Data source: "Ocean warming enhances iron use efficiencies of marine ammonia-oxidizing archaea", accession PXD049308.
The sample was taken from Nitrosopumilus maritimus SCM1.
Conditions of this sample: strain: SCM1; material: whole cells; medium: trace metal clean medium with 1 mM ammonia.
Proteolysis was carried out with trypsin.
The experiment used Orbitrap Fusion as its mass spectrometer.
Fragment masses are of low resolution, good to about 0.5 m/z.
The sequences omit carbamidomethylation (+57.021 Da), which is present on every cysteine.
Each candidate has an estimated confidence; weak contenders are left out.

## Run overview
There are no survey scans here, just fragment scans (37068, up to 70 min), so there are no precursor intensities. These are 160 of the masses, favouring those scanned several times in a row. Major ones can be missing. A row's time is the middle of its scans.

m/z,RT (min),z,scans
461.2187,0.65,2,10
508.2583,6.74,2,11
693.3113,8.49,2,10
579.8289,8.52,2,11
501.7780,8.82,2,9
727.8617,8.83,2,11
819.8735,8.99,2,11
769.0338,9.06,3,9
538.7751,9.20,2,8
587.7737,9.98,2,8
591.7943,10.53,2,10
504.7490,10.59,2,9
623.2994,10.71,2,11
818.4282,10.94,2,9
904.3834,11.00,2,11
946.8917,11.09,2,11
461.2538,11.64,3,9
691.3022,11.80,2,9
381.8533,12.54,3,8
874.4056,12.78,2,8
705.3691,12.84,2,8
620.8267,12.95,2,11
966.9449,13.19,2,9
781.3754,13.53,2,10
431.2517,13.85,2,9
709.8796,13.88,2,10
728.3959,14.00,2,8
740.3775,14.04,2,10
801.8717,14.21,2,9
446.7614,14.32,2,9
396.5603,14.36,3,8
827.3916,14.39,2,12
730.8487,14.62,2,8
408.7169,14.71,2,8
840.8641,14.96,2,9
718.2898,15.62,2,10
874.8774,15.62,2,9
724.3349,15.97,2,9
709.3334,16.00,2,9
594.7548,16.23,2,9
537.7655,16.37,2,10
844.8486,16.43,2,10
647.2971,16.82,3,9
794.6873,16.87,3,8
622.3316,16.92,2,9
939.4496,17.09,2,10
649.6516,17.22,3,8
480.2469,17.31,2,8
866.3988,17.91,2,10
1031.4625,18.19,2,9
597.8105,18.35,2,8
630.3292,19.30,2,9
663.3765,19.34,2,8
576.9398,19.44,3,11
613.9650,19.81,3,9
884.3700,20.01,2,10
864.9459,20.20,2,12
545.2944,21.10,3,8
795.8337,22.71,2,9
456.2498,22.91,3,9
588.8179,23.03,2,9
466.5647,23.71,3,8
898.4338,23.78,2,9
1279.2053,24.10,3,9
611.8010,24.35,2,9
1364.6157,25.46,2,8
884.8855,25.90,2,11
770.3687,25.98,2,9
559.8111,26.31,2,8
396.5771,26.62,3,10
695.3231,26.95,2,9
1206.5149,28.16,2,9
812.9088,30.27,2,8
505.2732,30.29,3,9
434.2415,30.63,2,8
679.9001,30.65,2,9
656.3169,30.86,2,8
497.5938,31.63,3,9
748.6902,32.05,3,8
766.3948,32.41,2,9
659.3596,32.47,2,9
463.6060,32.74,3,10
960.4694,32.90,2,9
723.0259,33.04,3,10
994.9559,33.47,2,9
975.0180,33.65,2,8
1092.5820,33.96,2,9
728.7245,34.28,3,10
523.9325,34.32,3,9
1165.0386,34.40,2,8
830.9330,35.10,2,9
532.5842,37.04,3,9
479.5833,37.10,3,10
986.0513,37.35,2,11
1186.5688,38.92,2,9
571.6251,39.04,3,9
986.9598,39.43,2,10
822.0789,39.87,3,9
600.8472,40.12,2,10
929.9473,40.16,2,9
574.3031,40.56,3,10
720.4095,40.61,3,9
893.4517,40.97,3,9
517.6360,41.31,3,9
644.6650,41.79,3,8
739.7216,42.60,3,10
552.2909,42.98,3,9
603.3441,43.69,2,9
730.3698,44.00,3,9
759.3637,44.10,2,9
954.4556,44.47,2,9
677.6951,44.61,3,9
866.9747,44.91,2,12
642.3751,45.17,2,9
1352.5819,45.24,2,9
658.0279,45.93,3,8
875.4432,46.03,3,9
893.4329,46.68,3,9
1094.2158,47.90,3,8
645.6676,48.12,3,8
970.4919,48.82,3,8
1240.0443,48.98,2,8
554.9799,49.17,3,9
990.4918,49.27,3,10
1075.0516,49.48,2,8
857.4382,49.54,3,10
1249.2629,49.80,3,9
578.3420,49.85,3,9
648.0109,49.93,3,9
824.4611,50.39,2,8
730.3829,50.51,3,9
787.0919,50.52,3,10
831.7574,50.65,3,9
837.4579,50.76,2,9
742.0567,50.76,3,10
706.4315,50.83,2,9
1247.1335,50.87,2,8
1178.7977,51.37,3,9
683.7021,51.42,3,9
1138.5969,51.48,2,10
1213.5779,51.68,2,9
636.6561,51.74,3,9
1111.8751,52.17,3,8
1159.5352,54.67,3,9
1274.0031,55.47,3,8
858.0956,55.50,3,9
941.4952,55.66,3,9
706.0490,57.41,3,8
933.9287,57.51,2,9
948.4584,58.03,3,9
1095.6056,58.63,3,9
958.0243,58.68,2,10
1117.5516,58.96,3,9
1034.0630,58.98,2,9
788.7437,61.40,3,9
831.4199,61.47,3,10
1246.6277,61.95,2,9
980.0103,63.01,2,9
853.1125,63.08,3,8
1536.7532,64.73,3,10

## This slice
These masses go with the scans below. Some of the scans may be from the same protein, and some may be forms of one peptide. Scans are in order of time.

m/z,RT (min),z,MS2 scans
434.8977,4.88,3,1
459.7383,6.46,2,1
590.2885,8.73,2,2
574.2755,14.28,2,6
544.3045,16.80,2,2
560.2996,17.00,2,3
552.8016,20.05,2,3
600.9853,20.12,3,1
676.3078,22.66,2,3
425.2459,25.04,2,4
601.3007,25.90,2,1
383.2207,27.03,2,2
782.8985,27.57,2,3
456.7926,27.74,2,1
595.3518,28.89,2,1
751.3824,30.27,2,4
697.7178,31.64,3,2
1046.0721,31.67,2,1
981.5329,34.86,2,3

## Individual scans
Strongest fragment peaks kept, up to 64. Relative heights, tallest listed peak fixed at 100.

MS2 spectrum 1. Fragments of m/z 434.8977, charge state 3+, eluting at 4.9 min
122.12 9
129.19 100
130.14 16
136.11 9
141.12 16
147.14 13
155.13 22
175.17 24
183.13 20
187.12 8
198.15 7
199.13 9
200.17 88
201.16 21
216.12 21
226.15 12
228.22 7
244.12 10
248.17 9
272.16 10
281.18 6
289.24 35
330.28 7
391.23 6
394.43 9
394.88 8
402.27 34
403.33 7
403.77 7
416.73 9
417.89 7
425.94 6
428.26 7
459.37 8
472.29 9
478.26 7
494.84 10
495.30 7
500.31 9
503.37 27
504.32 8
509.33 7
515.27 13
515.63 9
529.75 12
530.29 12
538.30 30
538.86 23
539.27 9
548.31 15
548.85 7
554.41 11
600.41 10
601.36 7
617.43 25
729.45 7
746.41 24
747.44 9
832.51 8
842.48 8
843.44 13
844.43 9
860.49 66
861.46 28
Marked peaks: 175.17 is y1+, 289.24 is y2+, 402.27 is y3+, 503.37 is y4+, 617.43 is y5+, 746.41 is y6+, 860.49 is y7+, 494.84 is y8++, 330.28 is y8+++, 538.30 is y9++, 228.22 is b2+, 272.16 is y2-NH3+, 600.41 is y5-NH3+, 729.45 is y6-NH3+, 842.48 is y7-H2O+, 843.44 is y7-NH3+, 200.17 is a2+, 403.33 is y3+ 13C, 504.32 is y4+ 13C, 747.44 is y6+ 13C, 844.43 is y7-NH3+ 13C, 861.46 is y7+ 13C
Candidate: NISKNENTINR, 99%

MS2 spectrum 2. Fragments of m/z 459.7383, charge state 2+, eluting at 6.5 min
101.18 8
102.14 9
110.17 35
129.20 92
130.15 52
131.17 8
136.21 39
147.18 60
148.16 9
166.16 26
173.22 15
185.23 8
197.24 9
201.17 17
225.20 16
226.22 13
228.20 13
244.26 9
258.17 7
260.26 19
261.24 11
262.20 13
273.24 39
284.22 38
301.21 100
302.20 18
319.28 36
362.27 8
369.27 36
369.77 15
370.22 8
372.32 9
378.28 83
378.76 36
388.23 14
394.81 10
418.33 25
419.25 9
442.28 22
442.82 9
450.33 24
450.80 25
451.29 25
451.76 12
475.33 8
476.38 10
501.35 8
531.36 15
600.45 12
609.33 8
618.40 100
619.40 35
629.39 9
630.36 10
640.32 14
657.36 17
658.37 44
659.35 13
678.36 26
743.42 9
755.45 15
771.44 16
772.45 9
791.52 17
Marked peaks: 147.18 is y1+, 262.20 is y2+, 319.28 is y3+, 418.33 is y4+, 531.36 is y5+, 618.40 is y6+, 755.45 is y7+, 378.28 is y7++, 301.21 is b2+, 388.23 is b3+, 501.35 is b4+, 657.36 is b6+, 129.20 is y1-H2O+, 273.24 is a2+, 600.45 is b5+ or y6-H2O+, 450.80 is prec-H2O++, 110.17 is H immonium, 419.25 is y4+ 13C, 619.40 is y6+ 13C
Candidate: YHSLVGDK, 99%

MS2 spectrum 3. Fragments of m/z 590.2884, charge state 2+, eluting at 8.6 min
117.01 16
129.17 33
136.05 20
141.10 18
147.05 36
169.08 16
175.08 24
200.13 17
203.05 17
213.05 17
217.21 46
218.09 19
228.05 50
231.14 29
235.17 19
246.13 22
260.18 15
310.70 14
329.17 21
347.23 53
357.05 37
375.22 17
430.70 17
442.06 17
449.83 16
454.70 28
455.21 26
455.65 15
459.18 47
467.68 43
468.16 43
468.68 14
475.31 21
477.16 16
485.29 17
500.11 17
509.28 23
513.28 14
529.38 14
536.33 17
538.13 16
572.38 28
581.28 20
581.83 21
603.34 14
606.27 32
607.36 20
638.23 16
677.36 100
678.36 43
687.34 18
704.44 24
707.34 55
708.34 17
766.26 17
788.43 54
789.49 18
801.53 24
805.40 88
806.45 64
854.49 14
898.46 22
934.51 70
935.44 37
Marked peaks: 147.05 is y1+, 260.18 is y2+, 347.23 is y3+, 475.31 is y4+, 606.27 is y5+, 677.36 is y6+, 805.40 is y7+, 934.51 is y8+, 467.68 is y8++, 246.13 is b3+, 375.22 is b4+, 129.17 is y1-H2O+, 329.17 is y3-H2O+, 228.05 is b3-H2O+, 357.05 is b4-H2O+, 687.34 is b7-H2O+, 117.01 is a2+, 581.28 is prec-H2O++, 678.36 is y6+ 13C, 935.44 is y8+ 13C
Candidate: SGTEQAMQSIK, 99%

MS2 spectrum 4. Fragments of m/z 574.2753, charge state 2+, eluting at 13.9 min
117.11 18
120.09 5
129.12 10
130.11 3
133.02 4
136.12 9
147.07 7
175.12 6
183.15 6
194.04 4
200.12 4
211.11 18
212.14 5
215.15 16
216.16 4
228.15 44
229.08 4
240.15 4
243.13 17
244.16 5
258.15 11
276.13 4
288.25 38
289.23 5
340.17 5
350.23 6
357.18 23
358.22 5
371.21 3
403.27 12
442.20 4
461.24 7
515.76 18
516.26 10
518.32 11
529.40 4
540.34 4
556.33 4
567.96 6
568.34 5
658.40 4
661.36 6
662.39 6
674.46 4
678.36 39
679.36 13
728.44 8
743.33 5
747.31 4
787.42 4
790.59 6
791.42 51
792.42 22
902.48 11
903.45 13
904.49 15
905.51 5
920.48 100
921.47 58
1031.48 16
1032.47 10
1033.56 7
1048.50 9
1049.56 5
Marked peaks: 175.12 is y1+, 288.25 is y2+, 403.27 is y3+, 518.32 is y4+, 678.36 is y5+, 791.42 is y6+, 920.48 is y7+, 1048.50 is y8+, 228.15 is b2+, 357.18 is b3+, 661.36 is y5-NH3+, 902.48 is y7-H2O+, 903.45 is y7-NH3+, 1031.48 is y8-NH3+, 515.76 is y8-H2O++, 211.11 is b2-NH3+, 340.17 is b3-NH3+, 200.12 is a2+, 358.22 is b3+ 13C, 679.36 is y5+ 13C, 792.42 is y6+ 13C, 921.47 is y7+ 13C, 1032.47 is y8-NH3+ 13C, 1049.56 is y8+ 13C
Candidate: VQEICDDLR, 99%

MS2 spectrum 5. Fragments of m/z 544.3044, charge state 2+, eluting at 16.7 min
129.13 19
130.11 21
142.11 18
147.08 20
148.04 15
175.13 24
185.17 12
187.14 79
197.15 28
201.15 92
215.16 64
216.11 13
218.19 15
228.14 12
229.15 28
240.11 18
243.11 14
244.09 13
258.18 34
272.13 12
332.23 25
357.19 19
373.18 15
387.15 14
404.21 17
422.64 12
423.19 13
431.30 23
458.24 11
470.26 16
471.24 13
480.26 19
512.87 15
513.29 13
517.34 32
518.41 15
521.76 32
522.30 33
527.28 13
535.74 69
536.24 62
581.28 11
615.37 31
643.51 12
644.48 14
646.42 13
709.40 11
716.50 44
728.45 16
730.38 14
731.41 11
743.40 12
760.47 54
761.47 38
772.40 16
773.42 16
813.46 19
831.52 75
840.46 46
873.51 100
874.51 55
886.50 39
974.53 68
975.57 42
Marked peaks: 147.08 is y1+, 404.21 is y3+, 517.34 is y4+, 646.42 is y5+, 760.47 is y6+, 873.51 is y7+, 974.53 is y8+, 215.16 is b2+, 129.13 is y1-H2O+, 130.11 is y1-NH3+, 743.40 is y6-NH3+, 197.15 is b2-H2O+, 187.14 is a2+, 874.51 is y7+ 13C, 975.57 is y8+ 13C
Candidate: ITLNEIQEK, 99%

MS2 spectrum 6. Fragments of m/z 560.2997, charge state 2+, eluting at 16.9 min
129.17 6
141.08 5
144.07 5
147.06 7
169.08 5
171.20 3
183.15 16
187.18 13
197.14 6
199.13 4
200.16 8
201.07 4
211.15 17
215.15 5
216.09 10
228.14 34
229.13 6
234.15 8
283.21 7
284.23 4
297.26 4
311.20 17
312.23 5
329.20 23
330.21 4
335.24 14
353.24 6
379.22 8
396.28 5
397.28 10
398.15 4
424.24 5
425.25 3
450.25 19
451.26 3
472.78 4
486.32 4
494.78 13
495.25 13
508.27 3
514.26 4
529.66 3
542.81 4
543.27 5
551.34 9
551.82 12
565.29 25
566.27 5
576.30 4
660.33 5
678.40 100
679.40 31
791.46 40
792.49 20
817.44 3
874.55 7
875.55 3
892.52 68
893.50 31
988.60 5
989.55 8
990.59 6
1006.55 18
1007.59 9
Marked peaks: 147.06 is y1+, 234.15 is y2+, 335.24 is y3+, 450.25 is y4+, 565.29 is y5+, 283.21 is y5++, 678.40 is y6+, 791.46 is y7+, 396.28 is y7++, 892.52 is y8+, 1006.55 is y9+, 228.14 is b2+, 329.20 is b3+, 129.17 is y1-H2O+, 216.09 is y2-H2O+, 660.33 is y6-H2O+, 874.55 is y8-H2O+, 988.60 is y9-H2O+, 989.55 is y9-NH3+, 494.78 is y9-H2O++, 211.15 is b2-NH3+, 311.20 is b3-H2O+, 424.24 is b4-H2O+, 200.16 is a2+, 551.34 is prec-H2O++, 451.26 is y4+ 13C, 566.27 is y5+ 13C, 679.40 is y6+ 13C, 792.49 is y7+ 13C, 893.50 is y8+ 13C, 990.59 is y9-NH3+ 13C, 1007.59 is y9+ 13C
Candidate: LNTILDDTSK, 99%

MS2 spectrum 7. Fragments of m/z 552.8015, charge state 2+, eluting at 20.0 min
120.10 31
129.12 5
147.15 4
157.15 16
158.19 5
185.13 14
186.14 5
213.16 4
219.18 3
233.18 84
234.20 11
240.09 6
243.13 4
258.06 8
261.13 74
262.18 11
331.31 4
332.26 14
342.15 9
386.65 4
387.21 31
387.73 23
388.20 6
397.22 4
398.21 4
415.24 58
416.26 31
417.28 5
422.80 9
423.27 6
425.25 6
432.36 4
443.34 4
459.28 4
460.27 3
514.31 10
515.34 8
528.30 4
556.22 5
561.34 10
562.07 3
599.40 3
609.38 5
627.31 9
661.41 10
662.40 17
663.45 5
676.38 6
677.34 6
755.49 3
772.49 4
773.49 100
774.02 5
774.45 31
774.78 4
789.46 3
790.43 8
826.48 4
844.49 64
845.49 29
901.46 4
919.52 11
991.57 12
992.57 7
Marked peaks: 147.15 is y1+, 331.31 is y3+, 432.36 is y4+, 561.34 is y5+, 676.38 is y6+, 773.49 is y7+, 387.21 is y7++, 844.49 is y8+, 422.80 is y8++, 991.57 is y9+, 261.13 is b2+, 332.26 is b3+, 129.12 is y1-H2O+, 755.49 is y7-H2O+, 826.48 is y8-H2O+, 243.13 is b2-H2O+, 233.18 is a2+, 120.10 is F immonium, 845.49 is y8+ 13C, 992.57 is y9+ 13C
Candidate: LFAPDETIAK, 99%

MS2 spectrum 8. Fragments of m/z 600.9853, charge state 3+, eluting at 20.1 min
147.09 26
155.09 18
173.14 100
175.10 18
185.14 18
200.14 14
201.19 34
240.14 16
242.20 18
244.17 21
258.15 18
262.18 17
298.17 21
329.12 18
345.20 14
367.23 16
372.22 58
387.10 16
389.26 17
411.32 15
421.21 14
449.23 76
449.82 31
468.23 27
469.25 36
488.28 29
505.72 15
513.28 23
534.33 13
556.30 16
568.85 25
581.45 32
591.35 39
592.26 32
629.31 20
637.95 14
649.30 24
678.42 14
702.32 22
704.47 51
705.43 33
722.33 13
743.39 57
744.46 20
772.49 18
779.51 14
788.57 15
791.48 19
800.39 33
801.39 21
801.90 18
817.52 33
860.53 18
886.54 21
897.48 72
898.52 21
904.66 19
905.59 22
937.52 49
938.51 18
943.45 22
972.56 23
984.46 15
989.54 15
Marked peaks: 147.09 is y1+, 262.18 is y2+, 488.28 is y4+, 743.39 is y7+, 372.22 is y7++, 800.39 is y8+, 897.48 is y9+, 449.23 is y9++, 984.46 is y10+, 591.35 is b5+, 704.47 is b6+, 817.52 is b7+, 904.66 is b8+, 244.17 is y2-H2O+, 629.31 is y6-NH3+, 389.26 is b3-H2O+, 886.54 is b8-H2O+, 744.46 is y7+ 13C, 801.39 is y8+ 13C, 898.52 is y9+ 13C
Candidate: KYDAIIISPGPGTPEDK, 99%

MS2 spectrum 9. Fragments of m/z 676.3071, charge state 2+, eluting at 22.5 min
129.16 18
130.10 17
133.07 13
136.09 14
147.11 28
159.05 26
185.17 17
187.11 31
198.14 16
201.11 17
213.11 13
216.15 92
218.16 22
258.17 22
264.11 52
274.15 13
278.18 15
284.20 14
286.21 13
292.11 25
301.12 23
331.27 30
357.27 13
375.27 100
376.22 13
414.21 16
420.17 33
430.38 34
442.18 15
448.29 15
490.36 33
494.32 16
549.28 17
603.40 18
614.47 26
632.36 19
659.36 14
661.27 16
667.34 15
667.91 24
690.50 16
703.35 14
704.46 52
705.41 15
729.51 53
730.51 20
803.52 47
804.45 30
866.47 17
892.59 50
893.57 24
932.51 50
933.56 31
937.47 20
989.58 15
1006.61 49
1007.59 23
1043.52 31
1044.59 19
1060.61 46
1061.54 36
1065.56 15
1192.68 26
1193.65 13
Marked peaks: 147.11 is y1+, 278.18 is y2+, 375.27 is y3+, 490.36 is y4+, 603.40 is y5+, 704.46 is y6+, 803.52 is y7+, 932.51 is y8+, 1060.61 is y9+, 292.11 is b2+, 420.17 is b3+, 549.28 is b4+, 129.16 is y1-H2O+, 357.27 is y3-H2O+, 1043.52 is y9-NH3+, 274.15 is b2-H2O+, 133.07 is a1+, 264.11 is a2+, 667.34 is prec-H2O++, 376.22 is y3+ 13C, 705.41 is y6+ 13C, 804.45 is y7+ 13C, 933.56 is y8+ 13C, 1044.59 is y9-NH3+ 13C, 1061.54 is y9+ 13C
Candidate: CMQEVTIDPMK, 99%

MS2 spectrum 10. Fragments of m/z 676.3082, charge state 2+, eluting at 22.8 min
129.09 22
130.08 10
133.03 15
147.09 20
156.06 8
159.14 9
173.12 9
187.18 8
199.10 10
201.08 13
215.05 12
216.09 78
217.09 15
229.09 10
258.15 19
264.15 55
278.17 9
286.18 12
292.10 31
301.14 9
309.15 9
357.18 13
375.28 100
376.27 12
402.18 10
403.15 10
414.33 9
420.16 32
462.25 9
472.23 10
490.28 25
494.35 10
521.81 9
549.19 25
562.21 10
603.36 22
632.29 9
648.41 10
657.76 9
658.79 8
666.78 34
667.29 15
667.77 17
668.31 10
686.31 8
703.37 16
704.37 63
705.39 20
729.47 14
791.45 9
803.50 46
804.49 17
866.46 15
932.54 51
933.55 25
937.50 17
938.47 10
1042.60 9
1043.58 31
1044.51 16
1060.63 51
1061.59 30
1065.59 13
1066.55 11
Same precursor as scan 9 and at about the same time. The peaks in common include scan 9's y2+, y3+, y4+, y5+, y6+, y7+, y8+ and y9+.
Marked peaks: 147.09 is y1+, 278.17 is y2+, 375.28 is y3+, 490.28 is y4+, 603.36 is y5+, 704.37 is y6+, 803.50 is y7+, 932.54 is y8+, 1060.63 is y9+, 292.10 is b2+, 420.16 is b3+, 549.19 is b4+, 648.41 is b5+, 129.09 is y1-H2O+, 357.18 is y3-H2O+, 472.23 is y4-H2O+, 1042.60 is y9-H2O+, 1043.58 is y9-NH3+, 402.18 is b3-H2O+, 403.15 is b3-NH3+, 133.03 is a1+, 264.15 is a2+, 667.29 is prec-H2O++, 376.27 is y3+ 13C, 705.39 is y6+ 13C, 804.49 is y7+ 13C, 933.55 is y8+ 13C, 1044.51 is y9-NH3+ 13C, 1061.59 is y9+ 13C
Candidate: CMQEVTIDPMK, 99%

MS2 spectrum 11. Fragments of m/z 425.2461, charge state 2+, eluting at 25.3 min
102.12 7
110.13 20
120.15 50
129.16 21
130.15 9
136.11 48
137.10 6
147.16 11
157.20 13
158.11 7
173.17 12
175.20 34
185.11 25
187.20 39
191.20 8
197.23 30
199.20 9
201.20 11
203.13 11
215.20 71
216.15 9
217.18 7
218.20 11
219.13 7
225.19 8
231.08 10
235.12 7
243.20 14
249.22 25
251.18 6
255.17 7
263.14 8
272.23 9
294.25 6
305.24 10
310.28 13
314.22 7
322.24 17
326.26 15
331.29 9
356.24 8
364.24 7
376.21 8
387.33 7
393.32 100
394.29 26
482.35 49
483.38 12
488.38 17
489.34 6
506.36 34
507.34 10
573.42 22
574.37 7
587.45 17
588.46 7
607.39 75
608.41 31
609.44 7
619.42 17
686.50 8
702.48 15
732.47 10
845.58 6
Marked peaks: 175.20 is y1+, 322.24 is y2+, 393.32 is y3+, 506.36 is y4+, 607.39 is y5+, 243.20 is b2+, 157.20 is y1-H2O+, 305.24 is y2-NH3+, 376.21 is y3-NH3+, 702.48 is y6-H2O+, 225.19 is b2-H2O+, 326.26 is b3-H2O+, 102.12 is a1+, 215.20 is a2+, 120.15 is F immonium, 394.29 is y3+ 13C, 507.34 is y4+ 13C, 608.41 is y5+ 13C
Candidate: EITIAFR, 99%

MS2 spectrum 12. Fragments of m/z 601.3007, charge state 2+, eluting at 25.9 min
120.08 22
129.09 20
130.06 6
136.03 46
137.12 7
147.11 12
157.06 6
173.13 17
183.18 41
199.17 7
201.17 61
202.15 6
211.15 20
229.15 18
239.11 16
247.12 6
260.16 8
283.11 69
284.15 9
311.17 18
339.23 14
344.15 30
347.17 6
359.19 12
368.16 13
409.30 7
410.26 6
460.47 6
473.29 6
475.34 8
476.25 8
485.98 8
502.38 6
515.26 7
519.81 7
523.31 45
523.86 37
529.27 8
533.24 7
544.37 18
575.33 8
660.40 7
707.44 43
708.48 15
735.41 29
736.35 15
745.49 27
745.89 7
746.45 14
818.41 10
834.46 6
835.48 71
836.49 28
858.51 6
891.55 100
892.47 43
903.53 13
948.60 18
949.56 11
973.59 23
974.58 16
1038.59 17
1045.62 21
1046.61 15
Marked peaks: 147.11 is y1+, 260.16 is y2+, 359.19 is y3+, 575.33 is y5+, 735.41 is y6+, 834.46 is y7+, 891.55 is y8+, 1038.59 is y9+, 519.81 is y9++, 311.17 is b2+, 368.16 is b3+, 129.09 is y1-H2O+, 283.11 is a2+, 120.08 is F immonium, 736.35 is y6+ 13C, 892.47 is y8+ 13C
Candidate: YFGVCSEVIK, 99%

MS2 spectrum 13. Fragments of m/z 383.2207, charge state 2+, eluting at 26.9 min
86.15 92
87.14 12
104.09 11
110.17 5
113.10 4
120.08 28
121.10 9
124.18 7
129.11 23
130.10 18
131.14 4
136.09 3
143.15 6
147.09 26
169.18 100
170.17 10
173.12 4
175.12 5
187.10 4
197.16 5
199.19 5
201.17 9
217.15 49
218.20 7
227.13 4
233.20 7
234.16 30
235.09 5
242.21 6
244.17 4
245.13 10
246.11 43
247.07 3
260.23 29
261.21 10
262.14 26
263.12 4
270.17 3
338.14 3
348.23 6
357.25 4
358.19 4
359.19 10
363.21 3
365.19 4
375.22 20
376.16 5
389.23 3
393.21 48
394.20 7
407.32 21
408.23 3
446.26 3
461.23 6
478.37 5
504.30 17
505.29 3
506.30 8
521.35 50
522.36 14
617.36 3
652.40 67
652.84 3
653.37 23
Marked peaks: no assignments
Candidate: none found

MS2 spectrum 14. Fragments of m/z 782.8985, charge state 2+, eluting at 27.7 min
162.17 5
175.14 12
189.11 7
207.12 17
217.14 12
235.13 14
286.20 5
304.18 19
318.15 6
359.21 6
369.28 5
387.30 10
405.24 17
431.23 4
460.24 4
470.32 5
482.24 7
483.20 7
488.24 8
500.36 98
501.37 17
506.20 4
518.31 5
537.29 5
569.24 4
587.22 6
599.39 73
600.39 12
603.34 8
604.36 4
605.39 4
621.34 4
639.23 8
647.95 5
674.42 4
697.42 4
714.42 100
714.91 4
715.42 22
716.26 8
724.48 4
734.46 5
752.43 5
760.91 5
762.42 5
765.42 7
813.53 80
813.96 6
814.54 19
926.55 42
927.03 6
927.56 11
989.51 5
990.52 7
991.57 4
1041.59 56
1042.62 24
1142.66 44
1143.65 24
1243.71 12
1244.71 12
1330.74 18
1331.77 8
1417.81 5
Marked peaks: 175.14 is y1+, 500.36 is y4+, 599.39 is y5+, 714.42 is y6+, 813.53 is y7+, 926.55 is y8+, 1041.59 is y9+, 1142.66 is y10+, 1243.71 is y11+, 1330.74 is y12+, 1417.81 is y13+, 235.13 is b2+, 639.23 is b6+, 752.43 is b7+, 286.20 is y2-H2O+, 482.24 is y4-H2O+, 483.20 is y4-NH3+, 697.42 is y6-NH3+, 217.14 is b2-H2O+, 405.24 is b4-H2O+, 506.20 is b5-H2O+, 621.34 is b6-H2O+, 734.46 is b7-H2O+, 207.12 is a2+, 724.48 is a7+, 304.18 is y2+ or b3-H2O+, 501.37 is y4+ 13C, 600.39 is y5+ 13C, 1042.62 is y9+ 13C, 1143.65 is y10+ 13C, 1244.71 is y11+ 13C, 1331.77 is y12+ 13C
Candidate: FSSTTDLVDVPVER, 99%

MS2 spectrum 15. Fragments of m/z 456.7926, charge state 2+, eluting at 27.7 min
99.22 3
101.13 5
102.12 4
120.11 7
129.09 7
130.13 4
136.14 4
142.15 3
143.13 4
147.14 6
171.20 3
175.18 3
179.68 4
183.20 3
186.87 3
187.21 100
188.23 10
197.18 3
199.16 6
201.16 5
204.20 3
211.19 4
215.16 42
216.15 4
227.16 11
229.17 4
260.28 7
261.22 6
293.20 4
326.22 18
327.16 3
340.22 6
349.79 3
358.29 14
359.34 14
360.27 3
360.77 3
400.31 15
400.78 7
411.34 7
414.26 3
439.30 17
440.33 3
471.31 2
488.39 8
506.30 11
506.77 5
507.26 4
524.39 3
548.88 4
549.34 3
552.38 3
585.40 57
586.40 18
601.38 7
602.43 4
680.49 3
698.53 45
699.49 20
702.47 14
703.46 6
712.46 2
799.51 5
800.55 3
Marked peaks: 147.14 is y1+, 260.28 is y2+, 359.34 is y3+, 488.39 is y4+, 585.40 is y5+, 698.53 is y6+, 215.16 is b2+, 471.31 is y4-NH3+, 680.49 is y6-H2O+, 197.18 is b2-H2O+, 187.21 is a2+, 360.27 is y3+ 13C, 586.40 is y5+ 13C, 699.49 is y6+ 13C
Candidate: TIIPEVLK, 99%

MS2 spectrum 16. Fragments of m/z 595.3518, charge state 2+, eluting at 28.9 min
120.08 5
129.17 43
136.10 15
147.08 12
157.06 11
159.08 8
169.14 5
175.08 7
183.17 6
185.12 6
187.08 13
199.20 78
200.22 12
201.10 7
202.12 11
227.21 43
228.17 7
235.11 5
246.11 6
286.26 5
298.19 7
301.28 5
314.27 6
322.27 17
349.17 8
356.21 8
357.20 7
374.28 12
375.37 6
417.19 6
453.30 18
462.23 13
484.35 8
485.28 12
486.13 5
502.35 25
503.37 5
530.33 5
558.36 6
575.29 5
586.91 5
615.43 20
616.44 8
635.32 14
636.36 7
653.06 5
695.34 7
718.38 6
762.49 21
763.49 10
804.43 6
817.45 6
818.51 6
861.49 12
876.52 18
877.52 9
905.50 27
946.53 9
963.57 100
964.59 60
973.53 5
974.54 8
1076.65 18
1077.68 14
Marked peaks: 147.08 is y1+, 246.11 is y2+, 374.28 is y3+, 502.35 is y4+, 615.43 is y5+, 762.49 is y6+, 876.52 is y7+, 963.57 is y8+, 1076.65 is y9+, 227.21 is b2+, 314.27 is b3+, 575.29 is b5+, 129.17 is y1-H2O+, 356.21 is y3-H2O+, 484.35 is y4-H2O+, 485.28 is y4-NH3+, 946.53 is y8-NH3+, 558.36 is b5-NH3+, 199.20 is a2+, 286.26 is a3+, 120.08 is F immonium, 503.37 is y4+ 13C, 616.44 is y5+ 13C, 763.49 is y6+ 13C, 877.52 is y7+ 13C, 964.59 is y8+ 13C, 1077.68 is y9+ 13C
Candidate: ILSNFIQQVK, 99%

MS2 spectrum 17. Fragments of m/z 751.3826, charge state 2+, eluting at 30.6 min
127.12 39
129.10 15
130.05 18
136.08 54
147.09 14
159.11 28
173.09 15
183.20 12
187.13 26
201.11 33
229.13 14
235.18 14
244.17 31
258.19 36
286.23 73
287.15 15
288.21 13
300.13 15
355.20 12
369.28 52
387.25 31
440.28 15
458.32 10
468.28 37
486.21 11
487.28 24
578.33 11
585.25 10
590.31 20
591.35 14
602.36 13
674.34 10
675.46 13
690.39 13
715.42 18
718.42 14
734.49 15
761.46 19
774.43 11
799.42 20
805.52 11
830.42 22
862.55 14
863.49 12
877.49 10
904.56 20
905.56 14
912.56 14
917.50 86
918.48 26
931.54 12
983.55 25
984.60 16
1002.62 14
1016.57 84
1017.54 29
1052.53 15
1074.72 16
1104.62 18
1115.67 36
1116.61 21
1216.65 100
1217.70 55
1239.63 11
Marked peaks: 147.09 is y1+, 244.17 is y2+, 487.28 is y4+, 602.36 is y5+, 715.42 is y6+, 830.42 is y7+, 917.50 is y8+, 1016.57 is y9+, 1115.67 is y10+, 1216.65 is y11+, 286.23 is b2+, 387.25 is b3+, 486.21 is b4+, 129.10 is y1-H2O+, 355.20 is y3-H2O+, 369.28 is b3-H2O+, 468.28 is b4-H2O+, 258.19 is a2+, 458.32 is a4+, 585.25 is y5-NH3+ or b5+, 159.11 is W immonium, 918.48 is y8+ 13C, 1017.54 is y9+ 13C, 1116.61 is y10+ 13C, 1217.70 is y11+ 13C
Candidate: VWTVVSDIDNEPK, 99%

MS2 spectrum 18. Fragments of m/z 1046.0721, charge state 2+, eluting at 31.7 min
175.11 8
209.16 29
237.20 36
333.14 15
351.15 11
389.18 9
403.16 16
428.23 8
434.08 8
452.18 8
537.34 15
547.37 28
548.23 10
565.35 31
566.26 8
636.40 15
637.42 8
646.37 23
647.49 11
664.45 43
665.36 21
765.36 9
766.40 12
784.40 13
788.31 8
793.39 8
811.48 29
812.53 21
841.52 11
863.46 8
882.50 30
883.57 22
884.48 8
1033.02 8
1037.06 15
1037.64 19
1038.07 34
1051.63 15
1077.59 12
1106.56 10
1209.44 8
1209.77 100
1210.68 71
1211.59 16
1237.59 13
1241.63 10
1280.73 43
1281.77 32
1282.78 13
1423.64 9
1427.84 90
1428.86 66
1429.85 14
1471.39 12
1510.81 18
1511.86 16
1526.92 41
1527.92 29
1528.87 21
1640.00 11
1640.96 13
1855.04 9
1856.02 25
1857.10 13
Marked peaks: 175.11 is y1+, 1209.77 is y11+, 1280.73 is y12+, 1427.84 is y13+, 1526.92 is y14+, 1640.00 is y15+, 1855.04 is y17+, 237.20 is b2+, 351.15 is b3+, 452.18 is b4+, 565.35 is b5+, 664.45 is b6+, 333.14 is b3-H2O+, 434.08 is b4-H2O+, 547.37 is b5-H2O+, 646.37 is b6-H2O+, 209.16 is a2+, 537.34 is a5+, 636.40 is a6+, 793.39 is b7-H2O+ or y7-H2O+, 811.48 is b7+ or y7+, 882.50 is b8+ or y8+, 1037.06 is prec-H2O++, 548.23 is b5-H2O+ 13C, 566.26 is b5+ 13C, 665.36 is b6+ 13C, 1210.68 is y11+ 13C, 1281.77 is y12+ 13C, 1428.86 is y13+ 13C, 1527.92 is y14+ 13C, 1640.96 is y15+ 13C
Candidate: HVNTLVFAPETAAINQPIR, 99%

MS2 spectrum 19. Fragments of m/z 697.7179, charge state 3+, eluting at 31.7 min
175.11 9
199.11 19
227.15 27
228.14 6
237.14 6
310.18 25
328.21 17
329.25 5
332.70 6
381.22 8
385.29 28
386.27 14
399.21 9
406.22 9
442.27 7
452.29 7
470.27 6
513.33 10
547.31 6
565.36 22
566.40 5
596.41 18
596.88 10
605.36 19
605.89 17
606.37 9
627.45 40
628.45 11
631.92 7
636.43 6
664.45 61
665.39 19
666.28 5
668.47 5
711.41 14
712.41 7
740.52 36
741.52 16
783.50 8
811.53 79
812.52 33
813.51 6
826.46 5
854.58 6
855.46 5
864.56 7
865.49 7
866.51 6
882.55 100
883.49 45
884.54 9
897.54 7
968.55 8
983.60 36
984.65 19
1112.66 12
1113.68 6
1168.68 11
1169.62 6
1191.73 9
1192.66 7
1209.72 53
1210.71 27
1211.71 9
The same neutral mass as scan 18, at another charge and at about the same time. Recurring here: that scan's b2+, b4+, b5+, b6+ and y1+.
Marked peaks: 175.11 is y1+, 385.29 is y3+, 513.33 is y4+, 627.45 is y5+, 740.52 is y6+, 983.60 is y9+, 1112.66 is y10+, 237.14 is b2+, 452.29 is b4+, 565.36 is b5+, 664.45 is b6+, 332.70 is b6++, 968.55 is y18-H2O++, 547.31 is b5-H2O+, 636.43 is a6+, 783.50 is a7+, 406.22 is b7++ or y7++, 596.41 is b11-H2O++ or y11-H2O++, 605.36 is y11++ or b11++, 811.53 is y7+ or b7+, 882.55 is y8+ or b8+, 1191.73 is y11-H2O+ or b11-H2O+, 1209.72 is y11+ or b11+, 566.40 is b5+ 13C, 628.45 is y5+ 13C, 665.39 is b6+ 13C, 741.52 is y6+ 13C, 984.65 is y9+ 13C, 1113.68 is y10+ 13C
Candidate: HVNTLVFAPETAAINQPIR, 99%

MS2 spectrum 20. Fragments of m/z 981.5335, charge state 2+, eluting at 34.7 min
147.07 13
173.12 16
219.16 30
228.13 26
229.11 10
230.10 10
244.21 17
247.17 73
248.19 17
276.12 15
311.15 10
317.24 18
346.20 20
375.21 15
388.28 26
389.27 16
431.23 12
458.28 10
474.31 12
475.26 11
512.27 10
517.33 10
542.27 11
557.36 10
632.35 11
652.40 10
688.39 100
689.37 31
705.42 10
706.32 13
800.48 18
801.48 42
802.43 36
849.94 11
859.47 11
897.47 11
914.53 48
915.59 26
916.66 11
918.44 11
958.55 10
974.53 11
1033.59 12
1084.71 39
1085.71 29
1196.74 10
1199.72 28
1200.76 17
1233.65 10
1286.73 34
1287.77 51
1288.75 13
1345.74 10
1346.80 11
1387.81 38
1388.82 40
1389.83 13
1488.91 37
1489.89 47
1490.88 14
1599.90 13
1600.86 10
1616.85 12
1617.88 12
Marked peaks: 147.07 is y1+, 317.24 is y3+, 388.28 is y4+, 517.33 is y5+, 688.39 is y7+, 801.48 is y8+, 914.53 is y9+, 1084.71 is y11+, 1199.72 is y12+, 1286.73 is y13+, 1387.81 is y14+, 1488.91 is y15+, 1616.85 is y16+, 247.17 is b2+, 346.20 is b3+, 474.31 is b4+, 1599.90 is y16-NH3+, 230.10 is b2-NH3+, 557.36 is b5-H2O+, 918.44 is b9-NH3+, 219.16 is a2+, 689.37 is y7+ 13C, 915.59 is y9+ 13C, 1085.71 is y11+ 13C, 1200.76 is y12+ 13C, 1388.82 is y14+ 13C, 1600.86 is y16-NH3+ 13C, 1617.88 is y16+ 13C
Candidate: VFVQTTSDGLLIGNEAGIK, 99%

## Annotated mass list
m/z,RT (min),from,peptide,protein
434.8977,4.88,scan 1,NISKNENTINR,Cyclase/dehydrase (A9A363)
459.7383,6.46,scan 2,YHSLVGDK,anthranilate synthase (A9A297)
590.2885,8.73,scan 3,SGTEQAMQSIK,Cyclase/dehydrase (A9A363)
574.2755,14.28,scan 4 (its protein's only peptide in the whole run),VQEICDDLR,purS (rests on one peptide)
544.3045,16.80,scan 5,ITLNEIQEK,anthranilate synthase (A9A297)
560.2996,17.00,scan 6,LNTILDDTSK,Uncharacterized protein (A9A4Y8)
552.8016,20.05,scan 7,LFAPDETIAK,Uncharacterized protein (A9A4Y8)
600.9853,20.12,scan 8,KYDAIIISPGPGTPEDK,anthranilate synthase (A9A297)
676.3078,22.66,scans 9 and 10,CMQEVTIDPMK,Cyclase/dehydrase (A9A363)
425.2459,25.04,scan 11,EITIAFR,Cyclase/dehydrase (A9A363)
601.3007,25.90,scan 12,YFGVCSEVIK,anthranilate synthase (A9A297)
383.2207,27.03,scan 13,unlabelled,-
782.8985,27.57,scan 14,FSSTTDLVDVPVER,Uncharacterized protein (A9A4Y8)
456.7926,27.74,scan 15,TIIPEVLK,anthranilate synthase (A9A297)
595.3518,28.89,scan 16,ILSNFIQQVK,anthranilate synthase (A9A297)
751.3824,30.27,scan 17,VWTVVSDIDNEPK,Cyclase/dehydrase (A9A363)
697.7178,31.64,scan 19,HVNTLVFAPETAAINQPIR,Uncharacterized protein (A9A4Y8)
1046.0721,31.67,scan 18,HVNTLVFAPETAAINQPIR,Uncharacterized protein (A9A4Y8)
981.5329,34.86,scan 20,VFVQTTSDGLLIGNEAGIK,Uncharacterized protein (A9A4Y8)

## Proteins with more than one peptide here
- Scans 1, 3, 9, 10, 11 and 17: 5 peptides of Cyclase/dehydrase (Nmar_0596, A9A363). These scans cover residues 17-29, 39-56, 60-70 and 123-133 of its 138 residues.
- Scans 2, 5, 8, 12, 15 and 16: 6 peptides of anthranilate synthase (Nmar_0912, A9A297). These scans cover residues 35-60, 62-71, 131-146 and 185-194 of its 198 residues.
- Scans 6, 7, 14, 18, 19 and 20: 5 peptides of Uncharacterized protein (Nmar_1546, A9A4Y8). These scans cover residues 66-75, 126-177 and 255-264 of its 334 residues.